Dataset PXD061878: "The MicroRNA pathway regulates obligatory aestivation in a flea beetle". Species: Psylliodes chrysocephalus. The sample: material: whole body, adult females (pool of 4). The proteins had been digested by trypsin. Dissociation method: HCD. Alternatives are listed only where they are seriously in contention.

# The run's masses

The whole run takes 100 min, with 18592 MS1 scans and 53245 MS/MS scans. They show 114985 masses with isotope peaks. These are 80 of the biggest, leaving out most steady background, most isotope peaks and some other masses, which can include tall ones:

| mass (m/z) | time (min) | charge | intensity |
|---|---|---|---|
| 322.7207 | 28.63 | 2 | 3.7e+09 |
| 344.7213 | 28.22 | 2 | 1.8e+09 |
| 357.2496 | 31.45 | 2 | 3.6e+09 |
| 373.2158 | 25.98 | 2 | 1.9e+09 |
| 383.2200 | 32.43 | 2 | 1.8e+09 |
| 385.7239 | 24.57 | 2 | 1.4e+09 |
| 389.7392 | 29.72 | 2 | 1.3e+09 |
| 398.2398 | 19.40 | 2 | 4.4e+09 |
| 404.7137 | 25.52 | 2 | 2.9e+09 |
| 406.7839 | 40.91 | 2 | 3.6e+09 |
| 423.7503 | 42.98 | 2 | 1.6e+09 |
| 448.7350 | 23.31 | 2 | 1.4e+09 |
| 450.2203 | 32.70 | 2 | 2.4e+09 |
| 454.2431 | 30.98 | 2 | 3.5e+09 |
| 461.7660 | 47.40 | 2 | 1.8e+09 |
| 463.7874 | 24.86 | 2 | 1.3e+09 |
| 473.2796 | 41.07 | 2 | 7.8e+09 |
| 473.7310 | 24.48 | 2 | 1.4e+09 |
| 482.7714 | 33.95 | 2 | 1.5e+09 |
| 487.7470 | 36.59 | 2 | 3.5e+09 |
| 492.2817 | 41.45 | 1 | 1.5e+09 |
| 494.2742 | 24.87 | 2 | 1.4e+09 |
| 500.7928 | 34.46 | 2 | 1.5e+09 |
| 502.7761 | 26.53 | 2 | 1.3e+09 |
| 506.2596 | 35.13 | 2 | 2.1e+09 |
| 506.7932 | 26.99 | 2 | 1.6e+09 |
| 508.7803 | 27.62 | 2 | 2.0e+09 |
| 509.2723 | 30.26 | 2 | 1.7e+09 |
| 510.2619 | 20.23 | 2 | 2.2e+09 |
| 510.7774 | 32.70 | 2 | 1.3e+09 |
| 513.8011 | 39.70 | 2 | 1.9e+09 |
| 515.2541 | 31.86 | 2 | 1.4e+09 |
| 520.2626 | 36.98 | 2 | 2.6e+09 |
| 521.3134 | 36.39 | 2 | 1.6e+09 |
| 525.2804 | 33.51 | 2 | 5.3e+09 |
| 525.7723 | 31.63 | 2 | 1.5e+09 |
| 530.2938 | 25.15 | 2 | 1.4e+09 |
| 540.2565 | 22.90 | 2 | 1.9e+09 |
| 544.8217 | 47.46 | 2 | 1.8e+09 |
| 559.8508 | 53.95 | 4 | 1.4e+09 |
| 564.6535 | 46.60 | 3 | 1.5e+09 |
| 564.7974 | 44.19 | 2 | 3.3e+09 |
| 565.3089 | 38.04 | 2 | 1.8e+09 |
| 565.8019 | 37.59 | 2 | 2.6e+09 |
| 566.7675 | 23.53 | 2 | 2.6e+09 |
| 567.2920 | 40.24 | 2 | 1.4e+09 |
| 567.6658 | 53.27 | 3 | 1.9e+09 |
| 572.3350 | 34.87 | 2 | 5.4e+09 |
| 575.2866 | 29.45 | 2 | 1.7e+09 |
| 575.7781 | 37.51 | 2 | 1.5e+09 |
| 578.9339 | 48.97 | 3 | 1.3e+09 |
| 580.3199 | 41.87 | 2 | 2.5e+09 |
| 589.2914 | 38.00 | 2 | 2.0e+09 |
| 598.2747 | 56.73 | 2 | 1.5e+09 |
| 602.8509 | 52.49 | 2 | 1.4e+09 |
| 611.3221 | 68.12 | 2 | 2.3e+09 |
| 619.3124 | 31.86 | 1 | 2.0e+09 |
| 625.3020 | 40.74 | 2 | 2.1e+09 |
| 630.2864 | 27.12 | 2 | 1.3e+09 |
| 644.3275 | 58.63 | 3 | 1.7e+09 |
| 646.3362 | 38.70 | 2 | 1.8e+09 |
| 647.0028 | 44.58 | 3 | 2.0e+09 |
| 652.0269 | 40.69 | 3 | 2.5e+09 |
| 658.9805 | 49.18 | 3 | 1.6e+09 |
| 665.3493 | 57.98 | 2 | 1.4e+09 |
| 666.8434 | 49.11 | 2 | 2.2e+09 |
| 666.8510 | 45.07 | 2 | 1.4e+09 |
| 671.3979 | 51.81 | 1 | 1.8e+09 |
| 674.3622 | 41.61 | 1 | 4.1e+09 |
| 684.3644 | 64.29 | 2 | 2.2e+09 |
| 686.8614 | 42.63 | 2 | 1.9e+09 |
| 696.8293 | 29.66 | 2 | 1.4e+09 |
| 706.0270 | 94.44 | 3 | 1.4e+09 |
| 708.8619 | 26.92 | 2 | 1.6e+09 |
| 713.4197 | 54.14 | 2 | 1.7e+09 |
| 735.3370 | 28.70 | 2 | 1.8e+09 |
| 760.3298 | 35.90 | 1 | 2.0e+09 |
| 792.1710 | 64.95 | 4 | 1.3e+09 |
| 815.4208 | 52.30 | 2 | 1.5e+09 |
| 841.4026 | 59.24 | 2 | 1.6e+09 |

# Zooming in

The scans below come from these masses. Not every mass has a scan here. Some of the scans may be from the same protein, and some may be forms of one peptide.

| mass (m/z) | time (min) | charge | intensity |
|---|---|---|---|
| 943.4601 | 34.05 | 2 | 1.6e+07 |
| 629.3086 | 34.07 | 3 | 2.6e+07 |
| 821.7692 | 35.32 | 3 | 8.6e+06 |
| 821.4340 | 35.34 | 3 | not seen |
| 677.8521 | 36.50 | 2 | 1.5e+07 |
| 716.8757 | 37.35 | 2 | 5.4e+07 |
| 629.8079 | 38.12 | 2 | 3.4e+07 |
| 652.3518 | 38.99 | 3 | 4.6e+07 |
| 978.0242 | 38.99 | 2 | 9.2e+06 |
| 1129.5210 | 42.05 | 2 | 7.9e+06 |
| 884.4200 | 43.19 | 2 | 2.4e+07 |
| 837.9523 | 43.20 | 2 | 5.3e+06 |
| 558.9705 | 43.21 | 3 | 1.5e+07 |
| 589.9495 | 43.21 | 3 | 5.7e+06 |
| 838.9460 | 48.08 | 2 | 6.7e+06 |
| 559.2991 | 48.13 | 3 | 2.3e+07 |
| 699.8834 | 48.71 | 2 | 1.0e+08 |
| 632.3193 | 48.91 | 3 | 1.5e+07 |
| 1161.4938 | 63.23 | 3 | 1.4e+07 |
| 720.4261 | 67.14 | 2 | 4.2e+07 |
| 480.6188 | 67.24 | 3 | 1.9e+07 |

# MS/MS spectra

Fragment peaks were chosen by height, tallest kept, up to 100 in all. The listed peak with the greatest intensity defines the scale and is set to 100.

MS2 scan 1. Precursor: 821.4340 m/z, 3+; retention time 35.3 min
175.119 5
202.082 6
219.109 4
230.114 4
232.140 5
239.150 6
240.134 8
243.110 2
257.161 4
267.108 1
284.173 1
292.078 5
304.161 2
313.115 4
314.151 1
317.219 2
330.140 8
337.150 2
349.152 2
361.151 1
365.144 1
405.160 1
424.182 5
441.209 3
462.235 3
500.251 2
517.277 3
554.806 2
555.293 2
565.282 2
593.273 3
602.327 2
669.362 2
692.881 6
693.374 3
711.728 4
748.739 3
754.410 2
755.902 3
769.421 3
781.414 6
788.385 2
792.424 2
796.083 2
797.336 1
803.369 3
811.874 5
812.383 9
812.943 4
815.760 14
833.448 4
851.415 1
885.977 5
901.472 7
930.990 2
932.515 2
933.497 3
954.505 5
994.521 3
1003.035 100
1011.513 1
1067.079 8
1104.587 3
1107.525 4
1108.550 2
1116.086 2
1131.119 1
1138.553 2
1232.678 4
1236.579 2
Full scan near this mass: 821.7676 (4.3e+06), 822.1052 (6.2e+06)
Ion assignments:
y1 175.119
b2 202.082
y2 232.140
internal NQ 243.110
internal QK 257.161
b3-NH3 313.115
b3 330.140
b4-NH3 441.209
b9++ 554.806
b5 555.293
y5 602.327
y18+++ 711.728
y19+++ 754.410
y13++ 755.902
b13++ 781.414
y7 788.385
y20+++ 792.424
precursor-NH3+++ 815.760
y15++ 885.977
y8 901.472
b16++ 930.990
y16++ 954.505
y17-NH3++ 994.521
y17++ 1003.035
y18++ 1067.079
b19++ 1116.086
y19++ 1131.119
Sequence: SNQKPHFIRPLQDLGELQEGR
How sure: 0.99
Close rivals: none close
Protein: Titin (PSYICH_LOCUS13344, A0A9P0D1M7)

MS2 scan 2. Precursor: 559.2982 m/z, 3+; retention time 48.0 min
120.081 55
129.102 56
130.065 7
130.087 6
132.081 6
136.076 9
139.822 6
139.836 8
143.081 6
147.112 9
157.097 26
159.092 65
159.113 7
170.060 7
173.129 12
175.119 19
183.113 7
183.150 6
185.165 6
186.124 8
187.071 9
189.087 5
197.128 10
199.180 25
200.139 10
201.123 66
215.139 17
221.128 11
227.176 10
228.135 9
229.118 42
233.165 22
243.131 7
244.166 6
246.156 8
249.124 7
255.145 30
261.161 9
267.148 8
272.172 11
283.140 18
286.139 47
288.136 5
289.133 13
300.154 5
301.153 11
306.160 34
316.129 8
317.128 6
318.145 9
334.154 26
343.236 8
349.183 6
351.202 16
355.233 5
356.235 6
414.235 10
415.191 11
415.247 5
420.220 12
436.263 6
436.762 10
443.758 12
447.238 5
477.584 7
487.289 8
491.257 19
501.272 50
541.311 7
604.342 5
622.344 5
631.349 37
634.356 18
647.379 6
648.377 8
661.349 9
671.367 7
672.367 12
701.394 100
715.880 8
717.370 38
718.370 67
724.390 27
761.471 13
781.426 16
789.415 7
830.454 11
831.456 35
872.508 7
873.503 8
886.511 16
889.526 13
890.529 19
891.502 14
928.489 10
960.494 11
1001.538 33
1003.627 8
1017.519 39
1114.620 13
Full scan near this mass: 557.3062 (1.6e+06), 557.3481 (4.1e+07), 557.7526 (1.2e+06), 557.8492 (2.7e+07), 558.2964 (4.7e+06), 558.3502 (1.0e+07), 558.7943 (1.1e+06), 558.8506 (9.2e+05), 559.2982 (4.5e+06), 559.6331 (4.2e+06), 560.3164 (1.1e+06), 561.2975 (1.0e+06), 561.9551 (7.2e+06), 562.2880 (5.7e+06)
Ion assignments:
imm F 120.081
imm W 159.092
y1 175.119
a2 201.123
b2 229.118
internal LN(deam)G 286.139
internal N(deam)GK 301.153
y3 349.183
y7++ 351.202
internal LN(deam)GK 414.235
y8++ 415.247
y4 420.220
y9++ 443.758
internal WFL 447.238
y5 491.257
y10++ 501.272
y6 604.342
y12-H2O++ 622.344
y12++ 631.349
y7 701.394
y13-NH3++ 715.880
y13++ 724.390
y9 886.511
y10 1001.538
y11 1114.620
Sequence: VEWFLN(deam)GKPLAASSR
How sure: 0.99
Close rivals: none close
Protein: Titin (PSYICH_LOCUS13344, A0A9P0D1M7)

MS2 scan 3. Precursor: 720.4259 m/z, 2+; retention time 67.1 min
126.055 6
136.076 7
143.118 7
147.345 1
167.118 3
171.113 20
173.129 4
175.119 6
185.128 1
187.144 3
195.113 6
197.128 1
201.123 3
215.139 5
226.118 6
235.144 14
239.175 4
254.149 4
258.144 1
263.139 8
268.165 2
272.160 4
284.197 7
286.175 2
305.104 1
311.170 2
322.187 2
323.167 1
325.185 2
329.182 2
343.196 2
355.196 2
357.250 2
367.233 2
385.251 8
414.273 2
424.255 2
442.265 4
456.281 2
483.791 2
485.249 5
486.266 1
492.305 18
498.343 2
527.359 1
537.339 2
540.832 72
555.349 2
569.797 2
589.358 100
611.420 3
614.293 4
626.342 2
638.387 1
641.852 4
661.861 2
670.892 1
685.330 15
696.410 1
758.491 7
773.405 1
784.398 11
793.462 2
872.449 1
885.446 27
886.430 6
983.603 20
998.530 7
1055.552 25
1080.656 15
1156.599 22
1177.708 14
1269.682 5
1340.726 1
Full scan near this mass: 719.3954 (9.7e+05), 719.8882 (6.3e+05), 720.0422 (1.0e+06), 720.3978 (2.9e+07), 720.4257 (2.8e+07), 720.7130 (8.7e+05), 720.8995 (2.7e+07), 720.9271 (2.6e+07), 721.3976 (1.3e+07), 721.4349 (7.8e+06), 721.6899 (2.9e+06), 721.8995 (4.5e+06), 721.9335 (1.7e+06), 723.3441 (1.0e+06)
Ion assignments:
imm Y 136.076
internal PP-CO 167.118
y1 175.119
internal PP 195.113
internal PQ 226.118
a2 235.144
b2 263.139
y8-NH3++ 483.791
y8++ 492.305
y4 498.343
y9++ 540.832
y10++ 589.358
y5 611.420
y11++ 670.892
internal PPQFII 696.410
y6 758.491
y8 983.603
y9 1080.656
y10 1177.708
Sequence: VYPPPQFIIPLR
How sure: 0.99
Close rivals: none close
Protein: Titin (PSYICH_LOCUS13344, A0A9P0D1M7)
Probable co-eluting peptide: VALTGLTVAEYFR/2 at m/z 720.40, with b2 171.113, b3 284.197, y2 322.187, b5 442.265, y3 485.249, b6 555.349, y4 614.293, y5 685.330, y6 784.398, y7 885.446, y8 998.530, y9 1055.552, y10 1156.599, y11 1269.682, y12 1340.726

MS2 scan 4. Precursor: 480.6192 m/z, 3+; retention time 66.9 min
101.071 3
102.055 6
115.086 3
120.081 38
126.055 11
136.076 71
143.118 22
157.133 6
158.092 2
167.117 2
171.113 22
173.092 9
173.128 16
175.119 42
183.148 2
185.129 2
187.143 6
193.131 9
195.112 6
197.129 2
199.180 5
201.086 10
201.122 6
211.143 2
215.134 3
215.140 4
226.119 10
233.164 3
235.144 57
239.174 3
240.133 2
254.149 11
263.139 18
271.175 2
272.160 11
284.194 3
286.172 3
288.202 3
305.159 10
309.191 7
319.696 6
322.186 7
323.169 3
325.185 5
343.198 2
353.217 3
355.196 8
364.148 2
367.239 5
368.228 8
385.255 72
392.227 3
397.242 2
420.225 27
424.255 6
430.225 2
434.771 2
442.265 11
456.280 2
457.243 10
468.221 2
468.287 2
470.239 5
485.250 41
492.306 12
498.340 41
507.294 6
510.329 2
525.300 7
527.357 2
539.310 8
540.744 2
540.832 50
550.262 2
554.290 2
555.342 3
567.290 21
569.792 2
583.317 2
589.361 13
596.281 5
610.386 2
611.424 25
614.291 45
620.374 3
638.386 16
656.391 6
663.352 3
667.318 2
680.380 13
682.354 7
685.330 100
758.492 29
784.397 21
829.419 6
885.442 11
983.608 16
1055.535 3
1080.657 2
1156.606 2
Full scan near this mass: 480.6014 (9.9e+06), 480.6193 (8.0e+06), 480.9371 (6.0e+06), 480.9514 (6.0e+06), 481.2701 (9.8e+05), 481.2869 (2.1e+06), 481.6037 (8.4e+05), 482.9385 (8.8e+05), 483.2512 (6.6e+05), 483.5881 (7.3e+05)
Same neutral mass as scan 3, at another charge and at about the same time. Recurring here: scan 3's y4, y5, y6, y8, y8++, y9, y9++ and y10++.
Ion assignments:
imm Q 101.071
imm F 120.081
imm Y 136.076
y1-NH3 158.092
internal PP-CO 167.117
y1 175.119
internal IP-CO 183.148
y3++ 193.131
internal PP 195.112
internal IP 211.143
internal PQ 226.119
a2 235.144
b2 263.139
y2-NH3 271.175
y2 288.202
internal PPQ 323.169
y3-NH3 368.228
y3 385.255
internal PPPQ 420.225
b4 457.243
internal PPQF 470.239
y8++ 492.306
y4 498.340
y9++ 540.832
internal PPPQF 567.290
y10++ 589.361
y5 611.424
internal PPPQFI 680.380
b6 682.354
y6 758.492
b7 829.419
y8 983.608
y9 1080.657
Sequence: VYPPPQFIIPLR
How sure: 0.99
Close rivals: none close
Protein: Titin (PSYICH_LOCUS13344, A0A9P0D1M7)
Probable co-eluting peptide: VALTGLTVAEYFR/3 at m/z 480.60, with b2 171.113, b3 284.194, y2 322.186, b5 442.265, y3 485.250, y4 614.291, y5 685.330, y6 784.397, y7 885.442, y10 1156.606

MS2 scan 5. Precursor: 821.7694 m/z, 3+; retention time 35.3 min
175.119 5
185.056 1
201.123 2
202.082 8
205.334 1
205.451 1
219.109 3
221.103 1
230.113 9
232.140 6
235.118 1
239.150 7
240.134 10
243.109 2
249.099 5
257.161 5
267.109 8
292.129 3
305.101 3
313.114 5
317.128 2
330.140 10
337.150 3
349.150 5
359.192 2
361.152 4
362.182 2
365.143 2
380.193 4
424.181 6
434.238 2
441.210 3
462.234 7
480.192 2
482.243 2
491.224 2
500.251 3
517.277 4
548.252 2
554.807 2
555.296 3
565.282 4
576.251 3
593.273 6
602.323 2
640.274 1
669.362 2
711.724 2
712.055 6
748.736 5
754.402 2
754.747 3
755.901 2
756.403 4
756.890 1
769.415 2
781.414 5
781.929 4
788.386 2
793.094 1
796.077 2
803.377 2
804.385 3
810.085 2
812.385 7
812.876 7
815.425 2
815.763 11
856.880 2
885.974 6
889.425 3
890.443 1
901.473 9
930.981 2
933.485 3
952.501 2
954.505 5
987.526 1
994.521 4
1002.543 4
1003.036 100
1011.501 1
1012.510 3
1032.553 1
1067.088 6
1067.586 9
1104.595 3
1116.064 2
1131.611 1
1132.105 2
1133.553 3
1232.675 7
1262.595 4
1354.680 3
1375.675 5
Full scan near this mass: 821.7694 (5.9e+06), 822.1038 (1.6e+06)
Ion assignments:
y1 175.119
b2-NH3 185.056
b2 202.082
y2 232.140
internal PH 235.118
internal NQ 243.109
internal QK 257.161
b3-NH3 313.114
b3 330.140
b4-NH3 441.210
b9++ 554.807
b5 555.296
y5 602.323
y18+++ 711.724
y18+++ isotope 712.055
y13++ 755.901
y13++ isotope 756.403
b13++ 781.414
y7 788.386
precursor-H2O+++ 815.425
precursor-NH3+++ 815.763
y15++ 885.974
y8 901.473
b16++ 930.981
b8 952.501
y16++ 954.505
b17++ 987.526
y17-NH3++ 994.521
y17++ 1003.036
y18++ 1067.088
y18++ isotope 1067.586
b19++ 1116.064
y12 1354.680
Sequence: SNQKPHFIRPLQDLGELQEGR as its M+1 isotope
How sure: 0.99
Close rivals: none close
Protein: Titin (PSYICH_LOCUS13344, A0A9P0D1M7)

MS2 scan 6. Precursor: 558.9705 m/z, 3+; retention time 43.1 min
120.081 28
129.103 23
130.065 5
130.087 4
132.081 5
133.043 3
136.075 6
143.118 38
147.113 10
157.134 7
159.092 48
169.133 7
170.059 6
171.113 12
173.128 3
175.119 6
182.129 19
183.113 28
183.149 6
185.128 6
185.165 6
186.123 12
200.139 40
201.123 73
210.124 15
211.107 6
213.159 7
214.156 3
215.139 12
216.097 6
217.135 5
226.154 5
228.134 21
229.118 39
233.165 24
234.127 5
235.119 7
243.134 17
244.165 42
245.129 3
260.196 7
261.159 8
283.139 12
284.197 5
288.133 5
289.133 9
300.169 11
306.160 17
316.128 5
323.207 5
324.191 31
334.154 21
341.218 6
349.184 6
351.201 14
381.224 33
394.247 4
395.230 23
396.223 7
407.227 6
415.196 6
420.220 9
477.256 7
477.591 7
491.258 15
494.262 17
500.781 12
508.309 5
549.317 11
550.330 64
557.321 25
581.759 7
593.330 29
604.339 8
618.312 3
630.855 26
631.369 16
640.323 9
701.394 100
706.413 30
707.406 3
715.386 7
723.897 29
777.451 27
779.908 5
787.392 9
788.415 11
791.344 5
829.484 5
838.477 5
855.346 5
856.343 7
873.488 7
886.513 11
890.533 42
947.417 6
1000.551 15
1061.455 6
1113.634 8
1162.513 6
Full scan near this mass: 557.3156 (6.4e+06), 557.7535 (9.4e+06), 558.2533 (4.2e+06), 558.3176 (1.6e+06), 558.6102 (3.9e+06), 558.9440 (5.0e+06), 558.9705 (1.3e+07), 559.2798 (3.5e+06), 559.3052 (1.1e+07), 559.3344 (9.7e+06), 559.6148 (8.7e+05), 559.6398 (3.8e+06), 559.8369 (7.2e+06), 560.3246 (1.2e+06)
Compared with scan 2, the neutral mass is about 0.98 Da lighter. Shared peaks include that scan's y1, y3, y4, y5, y6, y7, y7++ and y9. Moved by the same mass, divided by the ion's charge: scan 2's y10 to 1000.551, y10++ to 500.781, y11 to 1113.634, y12++ to 630.855, y13++ to 723.897.
Ion assignments:
imm F 120.081
imm W 159.092
y1 175.119
a2 201.123
b2-H2O 211.107
b2 229.118
y2-NH3 245.129
internal NGK 300.169
y3 349.184
y7++ 351.201
b3 415.196
y4 420.220
y5 491.258
y10++ 500.781
y11++ 557.321
y6 604.339
y12++ 630.855
y7 701.394
y13-NH3++ 715.386
y13++ 723.897
y14-NH3++ 779.908
y14++ 788.415
y8 829.484
y9 886.513
y10 1000.551
y11 1113.634
Sequence: VEWFLNGKPLAASSR
How sure: 0.99
Close rivals: none close
Protein: Titin (PSYICH_LOCUS13344, A0A9P0D1M7)
Probable co-eluting peptide: QVLALVSYPK/2 at m/z 559.33, with y1 147.113, b2 228.134, y2 244.165, b3 341.218, y3 407.227, y4 494.262, y5 593.330, y6 706.413, y7 777.451, y8 890.533

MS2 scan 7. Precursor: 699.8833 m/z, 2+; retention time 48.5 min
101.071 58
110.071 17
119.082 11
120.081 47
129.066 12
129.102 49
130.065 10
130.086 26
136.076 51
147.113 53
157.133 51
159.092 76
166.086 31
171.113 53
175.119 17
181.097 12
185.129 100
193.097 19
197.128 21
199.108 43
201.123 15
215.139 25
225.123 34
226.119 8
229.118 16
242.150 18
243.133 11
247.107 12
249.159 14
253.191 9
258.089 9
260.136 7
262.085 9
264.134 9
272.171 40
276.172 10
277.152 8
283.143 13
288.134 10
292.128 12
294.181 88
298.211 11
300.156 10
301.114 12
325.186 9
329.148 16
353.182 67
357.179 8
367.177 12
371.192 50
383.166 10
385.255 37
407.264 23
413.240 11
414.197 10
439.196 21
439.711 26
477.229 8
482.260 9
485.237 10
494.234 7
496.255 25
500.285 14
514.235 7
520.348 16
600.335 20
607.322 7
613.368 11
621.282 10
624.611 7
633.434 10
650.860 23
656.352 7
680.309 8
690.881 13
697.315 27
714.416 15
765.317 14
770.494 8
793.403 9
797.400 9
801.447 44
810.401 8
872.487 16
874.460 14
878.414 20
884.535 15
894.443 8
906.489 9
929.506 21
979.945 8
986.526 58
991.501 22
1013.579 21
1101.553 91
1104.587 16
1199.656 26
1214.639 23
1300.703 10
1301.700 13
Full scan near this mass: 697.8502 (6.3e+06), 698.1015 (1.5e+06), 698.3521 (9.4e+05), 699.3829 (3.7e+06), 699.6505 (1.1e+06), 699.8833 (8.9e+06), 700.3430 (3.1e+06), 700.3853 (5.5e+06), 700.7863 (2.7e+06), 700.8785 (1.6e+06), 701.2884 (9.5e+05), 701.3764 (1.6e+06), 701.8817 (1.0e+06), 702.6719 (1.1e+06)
Ion assignments:
a2 157.133
y1 175.119
b2 185.129
y2 272.171
b3 298.211
internal AID 300.156
internal DGGA 301.114
internal AIDG 357.179
y3 385.255
b4 413.240
y4 500.285
y5 613.368
precursor-H2O++ 690.881
y6 714.416
y7 801.447
y8 872.487
y9 929.506
y10 986.526
y11 1101.553
y12 1214.639
Sequence: IAIDGGASTLDIPR
How sure: 0.99
Close rivals: none close
Protein: Titin (PSYICH_LOCUS13344, A0A9P0D1M7)
Probable co-eluting peptide: PTWENHLLIFK/2 at m/z 699.38, with y1 147.113, b2 199.108, y2 294.181, y3 407.264, y4 520.348, y5 633.434, y6 770.494, b7 878.414, y7 884.535, b8 991.501, y8 1013.579, b9 1104.587, y9 1199.656, y10 1300.703

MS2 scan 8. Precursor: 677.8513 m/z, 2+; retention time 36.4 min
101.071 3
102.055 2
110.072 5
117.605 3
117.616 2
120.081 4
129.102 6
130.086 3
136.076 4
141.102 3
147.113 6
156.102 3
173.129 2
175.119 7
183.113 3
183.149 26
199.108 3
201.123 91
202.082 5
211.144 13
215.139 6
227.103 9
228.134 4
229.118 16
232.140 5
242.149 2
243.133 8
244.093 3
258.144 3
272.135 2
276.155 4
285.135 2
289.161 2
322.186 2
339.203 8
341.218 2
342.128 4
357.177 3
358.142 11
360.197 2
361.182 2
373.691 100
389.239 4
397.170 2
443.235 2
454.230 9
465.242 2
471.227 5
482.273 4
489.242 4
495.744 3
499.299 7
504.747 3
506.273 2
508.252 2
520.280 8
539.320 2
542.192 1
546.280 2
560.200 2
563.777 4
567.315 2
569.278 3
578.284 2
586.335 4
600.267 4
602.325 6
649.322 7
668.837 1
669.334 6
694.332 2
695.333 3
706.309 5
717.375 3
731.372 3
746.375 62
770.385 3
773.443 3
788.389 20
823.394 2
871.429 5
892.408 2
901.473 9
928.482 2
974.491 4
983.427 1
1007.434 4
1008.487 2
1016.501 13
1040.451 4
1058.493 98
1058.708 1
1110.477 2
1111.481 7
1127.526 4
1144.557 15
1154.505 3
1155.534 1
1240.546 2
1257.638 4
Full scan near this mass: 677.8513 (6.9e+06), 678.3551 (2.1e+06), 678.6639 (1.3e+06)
Compared with scan 1, the neutral mass is about 1107.59 Da lighter. Shared peaks include scan 1's y1, y2, y5, y7 and y8.
Ion assignments:
imm Q 101.071
imm E 102.055
y1 175.119
a2 183.149
b2 211.144
y2 232.140
b3 339.203
internal LQD 357.177
y3 361.182
b4 454.230
y4-H2O 471.227
y4 489.242
a5 539.320
y10-H2O++ 563.777
b5 567.315
y5 602.325
precursor-NH3++ 669.334
y6 731.372
y7-H2O 770.385
y7 788.389
y8 901.473
y9 1016.501
y10-NH3 1127.526
y10 1144.557
y11 1257.638
Sequence: PLQDLGELQEGR
How sure: 0.99
Close rivals: none close
Protein: Titin (PSYICH_LOCUS13344, A0A9P0D1M7)

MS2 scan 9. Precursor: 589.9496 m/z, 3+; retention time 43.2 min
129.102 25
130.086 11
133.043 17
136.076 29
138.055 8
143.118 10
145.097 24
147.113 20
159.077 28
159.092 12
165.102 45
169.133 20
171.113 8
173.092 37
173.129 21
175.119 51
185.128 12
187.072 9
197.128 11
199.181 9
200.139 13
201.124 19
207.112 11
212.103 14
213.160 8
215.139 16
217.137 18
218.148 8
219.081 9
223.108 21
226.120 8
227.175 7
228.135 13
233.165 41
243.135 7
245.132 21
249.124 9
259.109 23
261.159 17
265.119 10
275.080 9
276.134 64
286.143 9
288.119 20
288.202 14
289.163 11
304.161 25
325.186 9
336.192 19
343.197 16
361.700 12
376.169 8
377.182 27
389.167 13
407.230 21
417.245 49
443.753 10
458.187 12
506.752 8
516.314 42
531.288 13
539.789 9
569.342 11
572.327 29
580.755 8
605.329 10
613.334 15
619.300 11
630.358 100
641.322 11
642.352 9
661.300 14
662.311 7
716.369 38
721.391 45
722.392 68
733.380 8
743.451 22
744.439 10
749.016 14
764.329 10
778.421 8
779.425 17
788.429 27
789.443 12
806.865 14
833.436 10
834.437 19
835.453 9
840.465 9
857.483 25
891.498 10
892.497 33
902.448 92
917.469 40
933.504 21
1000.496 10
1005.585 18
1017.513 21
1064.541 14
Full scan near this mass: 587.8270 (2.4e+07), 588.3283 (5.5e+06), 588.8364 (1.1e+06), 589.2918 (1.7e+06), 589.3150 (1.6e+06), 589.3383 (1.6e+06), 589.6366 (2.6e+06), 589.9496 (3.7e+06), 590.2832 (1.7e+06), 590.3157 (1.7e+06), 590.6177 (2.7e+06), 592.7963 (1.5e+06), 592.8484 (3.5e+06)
Ion assignments:
imm C(cam) 133.043
b2 159.077
y1 175.119
b3 288.119
y2 304.161
b4 389.167
y3 417.245
b5-H2O 458.187
y4 516.314
y5-NH3 613.334
y5 630.358
y7-NH3 840.465
y7 857.483
y8-NH3 1000.496
y8 1017.513
Sequence: TGETSFQC(cam)NLNVIER
How sure: 0.99
Close rivals: none close
Protein: Titin (PSYICH_LOCUS13344, A0A9P0D1M7)

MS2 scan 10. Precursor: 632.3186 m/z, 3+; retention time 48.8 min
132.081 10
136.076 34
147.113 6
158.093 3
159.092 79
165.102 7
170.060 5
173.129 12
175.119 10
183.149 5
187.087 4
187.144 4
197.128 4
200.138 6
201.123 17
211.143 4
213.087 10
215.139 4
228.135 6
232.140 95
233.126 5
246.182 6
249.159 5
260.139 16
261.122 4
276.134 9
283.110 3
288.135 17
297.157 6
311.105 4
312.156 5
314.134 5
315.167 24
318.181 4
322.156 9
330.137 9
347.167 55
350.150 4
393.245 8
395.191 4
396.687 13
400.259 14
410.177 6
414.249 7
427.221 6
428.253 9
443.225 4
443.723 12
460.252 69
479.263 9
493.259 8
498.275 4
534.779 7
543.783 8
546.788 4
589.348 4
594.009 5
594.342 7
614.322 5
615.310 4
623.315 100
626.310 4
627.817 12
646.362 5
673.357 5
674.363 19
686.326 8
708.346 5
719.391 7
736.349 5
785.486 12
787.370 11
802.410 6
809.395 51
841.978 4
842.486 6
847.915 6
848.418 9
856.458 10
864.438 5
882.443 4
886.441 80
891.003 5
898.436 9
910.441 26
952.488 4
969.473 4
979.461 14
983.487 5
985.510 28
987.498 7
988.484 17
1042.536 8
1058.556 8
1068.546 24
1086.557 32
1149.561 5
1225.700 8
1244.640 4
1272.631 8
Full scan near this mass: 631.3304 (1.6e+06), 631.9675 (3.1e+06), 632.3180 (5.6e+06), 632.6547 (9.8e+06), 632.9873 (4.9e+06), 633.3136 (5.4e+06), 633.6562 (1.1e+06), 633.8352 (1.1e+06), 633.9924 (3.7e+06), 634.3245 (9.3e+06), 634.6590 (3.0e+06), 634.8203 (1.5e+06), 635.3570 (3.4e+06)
Ion assignments:
imm Y 136.076
y1-NH3 158.093
imm W 159.092
a2 173.129
y1 175.119
b2 201.123
internal PD 213.087
y2 232.140
internal PY-CO 233.126
internal TW-CO 260.139
internal PY 261.122
internal TW 288.135
internal PDV 312.156
internal WY-CO 322.156
y3-NH3 330.137
y3 347.167
internal WY 350.150
y6-NH3++ 396.687
b4 414.249
y4-NH3 443.225
b8++ 443.723
y4 460.252
b9++ 493.259
b10-H2O++ 534.779
b10++ 543.783
y5 623.315
precursor-H2O+++ 626.310
b11-H2O++ 627.817
b6 674.363
y6 809.395
y14++ 847.915
y14++ isotope 848.418
b8 886.441
y15++ 898.436
y7 910.441
b9 985.510
a10 1058.556
b10-H2O 1068.546
b10 1086.557
a11 1244.640
b11 1272.631
Sequence: VTGRPYPDVTWYIN(deam)GR
How sure: 0.98
Close rivals: none close
Protein: Titin (PSYICH_LOCUS13344, A0A9P0D1M7)

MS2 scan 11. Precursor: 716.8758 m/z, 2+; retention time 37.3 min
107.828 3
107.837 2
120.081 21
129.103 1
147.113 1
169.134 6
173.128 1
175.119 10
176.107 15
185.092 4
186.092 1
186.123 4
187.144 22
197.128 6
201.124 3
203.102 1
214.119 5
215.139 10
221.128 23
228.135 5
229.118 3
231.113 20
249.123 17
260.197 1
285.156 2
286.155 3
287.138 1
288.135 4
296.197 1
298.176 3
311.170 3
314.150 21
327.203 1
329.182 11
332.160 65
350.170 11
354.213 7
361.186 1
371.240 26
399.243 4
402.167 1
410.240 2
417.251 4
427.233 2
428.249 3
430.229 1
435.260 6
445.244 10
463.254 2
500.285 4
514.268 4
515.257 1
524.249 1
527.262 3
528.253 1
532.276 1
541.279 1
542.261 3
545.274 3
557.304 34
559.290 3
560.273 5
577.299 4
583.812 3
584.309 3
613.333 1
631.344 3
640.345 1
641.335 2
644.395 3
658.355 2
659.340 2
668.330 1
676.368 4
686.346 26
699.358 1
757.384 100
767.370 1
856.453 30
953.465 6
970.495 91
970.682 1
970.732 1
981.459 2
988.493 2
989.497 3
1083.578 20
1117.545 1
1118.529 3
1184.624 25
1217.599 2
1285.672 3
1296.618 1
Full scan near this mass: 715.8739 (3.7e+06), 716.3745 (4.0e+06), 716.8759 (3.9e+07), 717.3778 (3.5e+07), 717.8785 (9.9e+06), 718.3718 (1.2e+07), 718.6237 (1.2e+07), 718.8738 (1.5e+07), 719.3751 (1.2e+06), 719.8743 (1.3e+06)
Ion assignments:
imm F 120.081
internal PV-CO 169.134
y1 175.119
internal TT-H2O 185.092
internal NV-CO 186.123
internal TI-CO 187.144
internal PV 197.128
internal TT 203.102
internal NV 214.119
internal TI 215.139
a2 221.128
internal IN 228.135
b2-H2O 231.113
b2 249.123
internal NVA 285.156
internal TIN-H2O 311.170
internal INV 327.203
internal TIN 329.182
b3-H2O 332.160
b3 350.170
y3-NH3 354.213
y3 371.240
internal TINV 428.249
internal TTIN 430.229
a4 435.260
b4-H2O 445.244
b4 463.254
y4 500.285
y5 557.304
b5-H2O 559.290
b5-NH3 560.273
b5 577.299
y11-H2O++ 583.812
y11-NH3++ 584.309
b6-H2O 658.355
b6-NH3 659.340
y6-H2O 668.330
b6 676.368
y6 686.346
y7 757.384
y8 856.453
y9-NH3 953.465
y9 970.495
y10 1083.578
y11 1184.624
y12 1285.672
Sequence: FTTINVAEGEPVR
How sure: 0.99
Close rivals: none close
Protein: Titin (PSYICH_LOCUS13344, A0A9P0D1M7)

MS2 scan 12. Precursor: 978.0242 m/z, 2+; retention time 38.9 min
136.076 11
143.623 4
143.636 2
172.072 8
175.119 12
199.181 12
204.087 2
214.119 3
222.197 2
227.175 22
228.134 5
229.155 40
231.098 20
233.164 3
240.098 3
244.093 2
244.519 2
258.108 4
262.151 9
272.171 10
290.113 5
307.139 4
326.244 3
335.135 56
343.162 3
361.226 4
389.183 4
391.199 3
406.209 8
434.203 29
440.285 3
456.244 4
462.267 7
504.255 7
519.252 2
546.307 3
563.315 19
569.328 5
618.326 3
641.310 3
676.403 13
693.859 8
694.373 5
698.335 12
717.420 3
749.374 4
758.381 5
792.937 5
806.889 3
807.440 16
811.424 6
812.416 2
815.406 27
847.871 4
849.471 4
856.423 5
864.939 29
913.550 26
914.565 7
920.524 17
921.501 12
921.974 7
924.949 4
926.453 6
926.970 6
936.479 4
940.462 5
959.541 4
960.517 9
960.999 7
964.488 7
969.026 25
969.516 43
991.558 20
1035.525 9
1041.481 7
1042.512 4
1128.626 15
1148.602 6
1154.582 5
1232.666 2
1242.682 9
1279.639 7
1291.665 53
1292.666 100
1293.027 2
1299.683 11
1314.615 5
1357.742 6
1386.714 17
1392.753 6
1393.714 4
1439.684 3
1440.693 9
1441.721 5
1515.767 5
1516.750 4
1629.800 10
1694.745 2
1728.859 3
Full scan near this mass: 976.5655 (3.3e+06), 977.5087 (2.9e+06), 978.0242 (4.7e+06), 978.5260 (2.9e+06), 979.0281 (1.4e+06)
Ion assignments:
internal GN 172.072
y1 175.119
a2 199.181
internal VN 214.119
b2 227.175
internal NE 244.093
y2 262.151
b3 326.244
internal VNE 343.162
y3 361.226
b4 440.285
internal LVNE 456.244
y4 462.267
y5 563.315
b5 569.328
y6 676.403
y13++ 693.859
y14-H2O++ 749.374
y14++ 758.381
y15-NH3++ 806.889
y7 807.440
y15++ 815.406
y16-NH3++ 856.423
y16++ 864.939
y8 920.524
b9 964.488
precursor-H2O++ 969.026
precursor-NH3++ 969.516
y9 991.558
b10 1035.525
y10 1128.626
b11 1148.602
y11 1242.682
b12 1279.639
y12 1299.683
y13 1386.714
b13 1392.753
y14 1515.767
y15 1629.800
y16 1728.859
Sequence: ILVNESGNHALMITTVSR
How sure: 0.99
Close rivals: none close
Protein: Titin (PSYICH_LOCUS13344, A0A9P0D1M7)

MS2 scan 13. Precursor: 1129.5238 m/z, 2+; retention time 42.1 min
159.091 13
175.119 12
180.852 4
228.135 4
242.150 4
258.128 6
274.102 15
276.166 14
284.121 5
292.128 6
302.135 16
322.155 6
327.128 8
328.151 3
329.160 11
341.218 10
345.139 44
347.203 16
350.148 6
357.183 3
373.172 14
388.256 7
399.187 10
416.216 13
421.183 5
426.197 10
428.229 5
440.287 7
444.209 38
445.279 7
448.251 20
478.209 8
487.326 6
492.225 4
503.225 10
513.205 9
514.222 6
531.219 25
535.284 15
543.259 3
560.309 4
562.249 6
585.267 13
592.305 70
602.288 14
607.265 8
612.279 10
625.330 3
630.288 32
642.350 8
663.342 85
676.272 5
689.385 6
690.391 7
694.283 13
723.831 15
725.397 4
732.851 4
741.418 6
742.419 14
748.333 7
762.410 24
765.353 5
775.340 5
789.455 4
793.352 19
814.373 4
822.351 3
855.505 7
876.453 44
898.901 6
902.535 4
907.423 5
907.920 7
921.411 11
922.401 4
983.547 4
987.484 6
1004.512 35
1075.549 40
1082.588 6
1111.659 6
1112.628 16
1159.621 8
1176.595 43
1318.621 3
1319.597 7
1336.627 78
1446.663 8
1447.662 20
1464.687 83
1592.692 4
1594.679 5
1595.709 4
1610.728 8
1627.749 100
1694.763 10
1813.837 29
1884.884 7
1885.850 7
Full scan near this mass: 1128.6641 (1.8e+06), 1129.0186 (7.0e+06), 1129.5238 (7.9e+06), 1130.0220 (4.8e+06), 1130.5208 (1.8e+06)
Ion assignments:
imm W 159.091
y1 175.119
internal VAG 228.135
internal SDA 274.102
y2 276.166
b3-H2O 284.121
internal YQ 292.128
b3 302.135
internal WY-CO 322.155
internal AAW 329.160
internal SDAA 345.139
y3 347.203
internal WY 350.148
b4 373.172
a5 416.216
b5-H2O 426.197
b5 444.209
y4 448.251
internal WYQ 478.209
internal AAWY 492.225
y5 535.284
y6 592.305
b6-H2O 612.279
b6 630.288
y7 663.342
y14++ 732.851
y8 762.410
a7 765.353
b7-H2O 775.340
b7 793.352
y15++ 814.373
y9 876.453
y16-NH3++ 898.901
y16++ 907.423
y16++ isotope 907.920
b8 921.411
y10-NH3 987.484
y10 1004.512
y11 1075.549
y12 1176.595
y13-H2O 1318.621
y13-NH3 1319.597
y13 1336.627
y14-H2O 1446.663
y14-NH3 1447.662
y14 1464.687
y15-NH3 1610.728
y15 1627.749
y16 1813.837
Sequence: VSDAAWYQC(cam)TAQNVAGSTATR as its M+1 isotope
How sure: 0.99
Close rivals: none close
Protein: Titin (PSYICH_LOCUS13344, A0A9P0D1M7)

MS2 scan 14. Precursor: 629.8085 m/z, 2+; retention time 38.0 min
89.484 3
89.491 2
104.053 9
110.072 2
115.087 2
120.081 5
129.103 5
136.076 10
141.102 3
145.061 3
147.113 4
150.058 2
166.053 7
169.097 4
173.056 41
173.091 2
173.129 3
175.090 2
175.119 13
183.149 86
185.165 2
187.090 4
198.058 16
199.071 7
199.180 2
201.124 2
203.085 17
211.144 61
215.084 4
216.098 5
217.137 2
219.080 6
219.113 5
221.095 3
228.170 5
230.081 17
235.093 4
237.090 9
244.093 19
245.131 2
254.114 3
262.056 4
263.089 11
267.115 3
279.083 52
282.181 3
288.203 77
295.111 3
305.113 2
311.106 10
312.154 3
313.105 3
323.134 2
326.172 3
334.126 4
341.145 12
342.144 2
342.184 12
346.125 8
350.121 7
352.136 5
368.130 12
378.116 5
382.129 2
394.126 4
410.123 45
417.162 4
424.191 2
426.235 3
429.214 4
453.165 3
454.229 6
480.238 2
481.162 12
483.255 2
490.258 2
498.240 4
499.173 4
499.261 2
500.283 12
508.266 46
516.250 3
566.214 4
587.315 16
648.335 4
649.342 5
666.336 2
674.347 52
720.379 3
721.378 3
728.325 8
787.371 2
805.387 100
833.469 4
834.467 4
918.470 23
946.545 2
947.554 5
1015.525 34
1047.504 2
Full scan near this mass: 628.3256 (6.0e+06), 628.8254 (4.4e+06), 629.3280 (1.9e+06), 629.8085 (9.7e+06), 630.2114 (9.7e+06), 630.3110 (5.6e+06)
Ion assignments:
imm M 104.053
internal AP-CO 141.102
a2 145.061
internal AP 169.097
b2 173.056
y1 175.119
internal PI-CO 183.149
internal PI 211.144
a3 216.098
internal IM-CO 217.137
internal MS 219.080
b3 244.093
internal IM 245.131
internal API 282.181
y2 288.203
b4-H2O 323.134
internal PDI 326.172
b4 341.145
internal PIM 342.184
a5 426.235
internal PIMS 429.214
b5 454.229
y4-NH3 483.255
y9-H2O++ 499.261
y4 500.283
y9++ 508.266
internal PIMSS 516.250
y5 587.315
y6 674.347
y7-H2O 787.371
y7 805.387
y8 918.470
y9 1015.525
Sequence: DGAPIMSSPDIR
How sure: 0.99
Close rivals: none close
Protein: Titin (PSYICH_LOCUS13344, A0A9P0D1M7)

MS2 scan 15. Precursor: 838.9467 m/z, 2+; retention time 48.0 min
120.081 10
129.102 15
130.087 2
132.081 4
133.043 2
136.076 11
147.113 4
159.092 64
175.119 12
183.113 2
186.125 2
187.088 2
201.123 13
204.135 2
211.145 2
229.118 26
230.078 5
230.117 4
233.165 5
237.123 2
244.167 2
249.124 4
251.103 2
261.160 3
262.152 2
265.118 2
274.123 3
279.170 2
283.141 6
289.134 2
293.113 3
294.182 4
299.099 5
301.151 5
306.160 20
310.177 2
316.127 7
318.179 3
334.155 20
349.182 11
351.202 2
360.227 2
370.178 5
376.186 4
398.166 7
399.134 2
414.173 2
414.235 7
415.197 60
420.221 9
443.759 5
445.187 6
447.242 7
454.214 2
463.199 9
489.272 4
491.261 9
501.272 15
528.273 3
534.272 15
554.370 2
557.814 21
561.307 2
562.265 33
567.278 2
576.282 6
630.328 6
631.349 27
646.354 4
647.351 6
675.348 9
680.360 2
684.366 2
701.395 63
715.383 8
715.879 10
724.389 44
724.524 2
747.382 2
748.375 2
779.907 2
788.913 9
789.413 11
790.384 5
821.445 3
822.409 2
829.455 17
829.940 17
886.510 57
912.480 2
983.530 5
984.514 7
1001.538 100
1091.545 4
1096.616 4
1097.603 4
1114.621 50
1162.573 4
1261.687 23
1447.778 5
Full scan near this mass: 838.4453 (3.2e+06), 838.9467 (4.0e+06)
Ion assignments:
imm F 120.081
imm W 159.092
y1 175.119
internal GK 186.125
a2 201.123
internal PL 211.145
b2 229.118
internal FL-CO 233.165
internal FL 261.160
y2 262.152
internal N(deam)GK 301.151
internal WF-CO 306.160
internal EW 316.127
internal WF 334.155
y3 349.182
y7++ 351.202
internal FLN(deam) 376.186
internal LN(deam)GK 414.235
b3 415.197
y4 420.221
y9++ 443.759
internal EWF-H2O 445.187
internal WFL 447.242
internal EWF 463.199
y5 491.261
y10++ 501.272
a4 534.272
y11++ 557.814
b4 562.265
internal EWFL 576.282
y12++ 631.349
a5 647.351
b5 675.348
y7-NH3 684.366
y7 701.395
y13-H2O++ 715.383
y13-NH3++ 715.879
y13++ 724.389
y14-H2O++ 779.907
y14++ 788.913
y14++ isotope 789.413
b6 790.384
y9 886.510
y10-H2O 983.530
y10-NH3 984.514
y10 1001.538
y11-H2O 1096.616
y11-NH3 1097.603
y11 1114.621
y12 1261.687
y13 1447.778
Sequence: VEWFLN(deam)GKPLAASSR as its M+1 isotope
How sure: 0.90
Close rivals: none close
Protein: Titin (PSYICH_LOCUS13344, A0A9P0D1M7)

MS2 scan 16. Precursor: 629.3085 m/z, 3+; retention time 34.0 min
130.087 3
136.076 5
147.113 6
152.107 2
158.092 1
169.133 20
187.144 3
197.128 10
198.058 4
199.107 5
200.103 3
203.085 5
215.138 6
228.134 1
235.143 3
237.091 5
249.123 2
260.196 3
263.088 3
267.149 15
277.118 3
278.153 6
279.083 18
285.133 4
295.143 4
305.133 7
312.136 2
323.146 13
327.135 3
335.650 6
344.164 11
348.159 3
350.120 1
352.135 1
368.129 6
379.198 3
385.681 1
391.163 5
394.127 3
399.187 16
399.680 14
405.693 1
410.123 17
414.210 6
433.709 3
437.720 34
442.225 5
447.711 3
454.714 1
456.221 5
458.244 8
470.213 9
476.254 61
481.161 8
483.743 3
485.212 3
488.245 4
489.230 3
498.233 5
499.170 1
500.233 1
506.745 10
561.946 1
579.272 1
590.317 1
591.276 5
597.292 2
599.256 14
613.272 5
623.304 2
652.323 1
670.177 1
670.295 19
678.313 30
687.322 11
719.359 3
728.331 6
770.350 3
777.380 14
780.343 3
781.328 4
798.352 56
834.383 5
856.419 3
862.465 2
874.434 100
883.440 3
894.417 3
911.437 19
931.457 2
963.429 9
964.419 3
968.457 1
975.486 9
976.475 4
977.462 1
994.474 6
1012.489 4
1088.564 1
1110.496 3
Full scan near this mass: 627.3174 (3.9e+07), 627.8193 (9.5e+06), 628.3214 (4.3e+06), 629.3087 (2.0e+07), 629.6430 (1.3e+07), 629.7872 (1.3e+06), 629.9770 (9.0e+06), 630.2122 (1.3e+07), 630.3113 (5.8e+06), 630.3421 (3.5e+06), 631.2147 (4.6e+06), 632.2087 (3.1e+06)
Ion assignments:
y1-NH3 130.087
y1 147.113
a2 158.092
internal PV-CO 169.133
internal LT-CO 187.144
internal PV 197.128
internal TP 199.107
internal AQ 200.103
internal LT 215.138
internal FE-CO 249.123
internal FE 277.118
y2 278.153
internal HF 285.133
b3-H2O 305.133
b3 323.146
b6-NH3++ 327.135
b6++ 335.650
y3 379.198
b7-NH3++ 391.163
internal PVSD 399.187
b7++ 399.680
y8++ 437.720
b8-NH3++ 447.711
b8++ 456.221
y4-H2O 458.244
b4 470.213
y4 476.254
internal AHFE 485.212
y9++ 488.245
b9-NH3++ 498.233
b9++ 506.745
y5 591.276
b5 599.256
precursor-H2O+++ 623.304
b6 670.295
y6 678.313
y7 777.380
b7-H2O 780.343
b7-NH3 781.328
b7 798.352
y8-H2O 856.419
y8 874.434
a8 883.440
b8-NH3 894.417
b8 911.437
y9 975.486
b9-H2O 994.474
b9 1012.489
y10 1088.564
Sequence: NAHFEAQLTPVSDPTMK
How sure: 0.99
Close rivals: none close
Protein: Titin (PSYICH_LOCUS13344, A0A9P0D1M7)

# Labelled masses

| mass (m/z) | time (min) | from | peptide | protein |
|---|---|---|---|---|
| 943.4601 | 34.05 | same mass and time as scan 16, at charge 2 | NAHFEAQLTPVSDPTMK | Titin (A0A9P0D1M7) |
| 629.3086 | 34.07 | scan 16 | NAHFEAQLTPVSDPTMK | Titin (A0A9P0D1M7) |
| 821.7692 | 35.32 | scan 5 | SNQKPHFIRPLQDLGELQEGR as its M+1 isotope | Titin (A0A9P0D1M7) |
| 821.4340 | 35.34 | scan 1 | SNQKPHFIRPLQDLGELQEGR | Titin (A0A9P0D1M7) |
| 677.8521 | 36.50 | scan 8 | PLQDLGELQEGR | Titin (A0A9P0D1M7) |
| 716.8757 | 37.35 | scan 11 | FTTINVAEGEPVR | Titin (A0A9P0D1M7) |
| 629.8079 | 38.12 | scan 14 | DGAPIMSSPDIR | Titin (A0A9P0D1M7) |
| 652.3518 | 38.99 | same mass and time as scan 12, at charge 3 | ILVNESGNHALMITTVSR | Titin (A0A9P0D1M7) |
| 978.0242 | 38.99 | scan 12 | ILVNESGNHALMITTVSR | Titin (A0A9P0D1M7) |
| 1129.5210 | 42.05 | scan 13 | VSDAAWYQC(cam)TAQNVAGSTATR as its M+1 isotope | Titin (A0A9P0D1M7) |
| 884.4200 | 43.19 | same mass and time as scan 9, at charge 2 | TGETSFQC(cam)NLNVIER | Titin (A0A9P0D1M7) |
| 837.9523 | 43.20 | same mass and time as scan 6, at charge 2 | VEWFLNGKPLAASSR | Titin (A0A9P0D1M7) |
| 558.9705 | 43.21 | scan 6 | VEWFLNGKPLAASSR | Titin (A0A9P0D1M7) |
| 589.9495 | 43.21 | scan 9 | TGETSFQC(cam)NLNVIER | Titin (A0A9P0D1M7) |
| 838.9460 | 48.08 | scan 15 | VEWFLN(deam)GKPLAASSR as its M+1 isotope | Titin (A0A9P0D1M7) |
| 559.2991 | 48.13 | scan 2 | VEWFLN(deam)GKPLAASSR | Titin (A0A9P0D1M7) |
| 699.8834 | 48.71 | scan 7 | IAIDGGASTLDIPR | Titin (A0A9P0D1M7) |
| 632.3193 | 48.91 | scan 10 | VTGRPYPDVTWYIN(deam)GR | Titin (A0A9P0D1M7) |
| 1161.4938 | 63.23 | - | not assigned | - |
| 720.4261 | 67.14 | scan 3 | VYPPPQFIIPLR | Titin (A0A9P0D1M7) |
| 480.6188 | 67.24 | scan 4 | VYPPPQFIIPLR | Titin (A0A9P0D1M7) |

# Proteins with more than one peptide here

- Scans 1, 2, 3, 4, 5, 6, 7, 8, 9, 10, 11, 12, 13, 14, 15 and 16: 12 peptides of Titin (PSYICH_LOCUS13344, A0A9P0D1M7). These scans cover residues 375-390, 400-417, 431-445, 457-469, 487-512, 515-535, 593-604, 630-644 and 726-763 of its 4818 residues.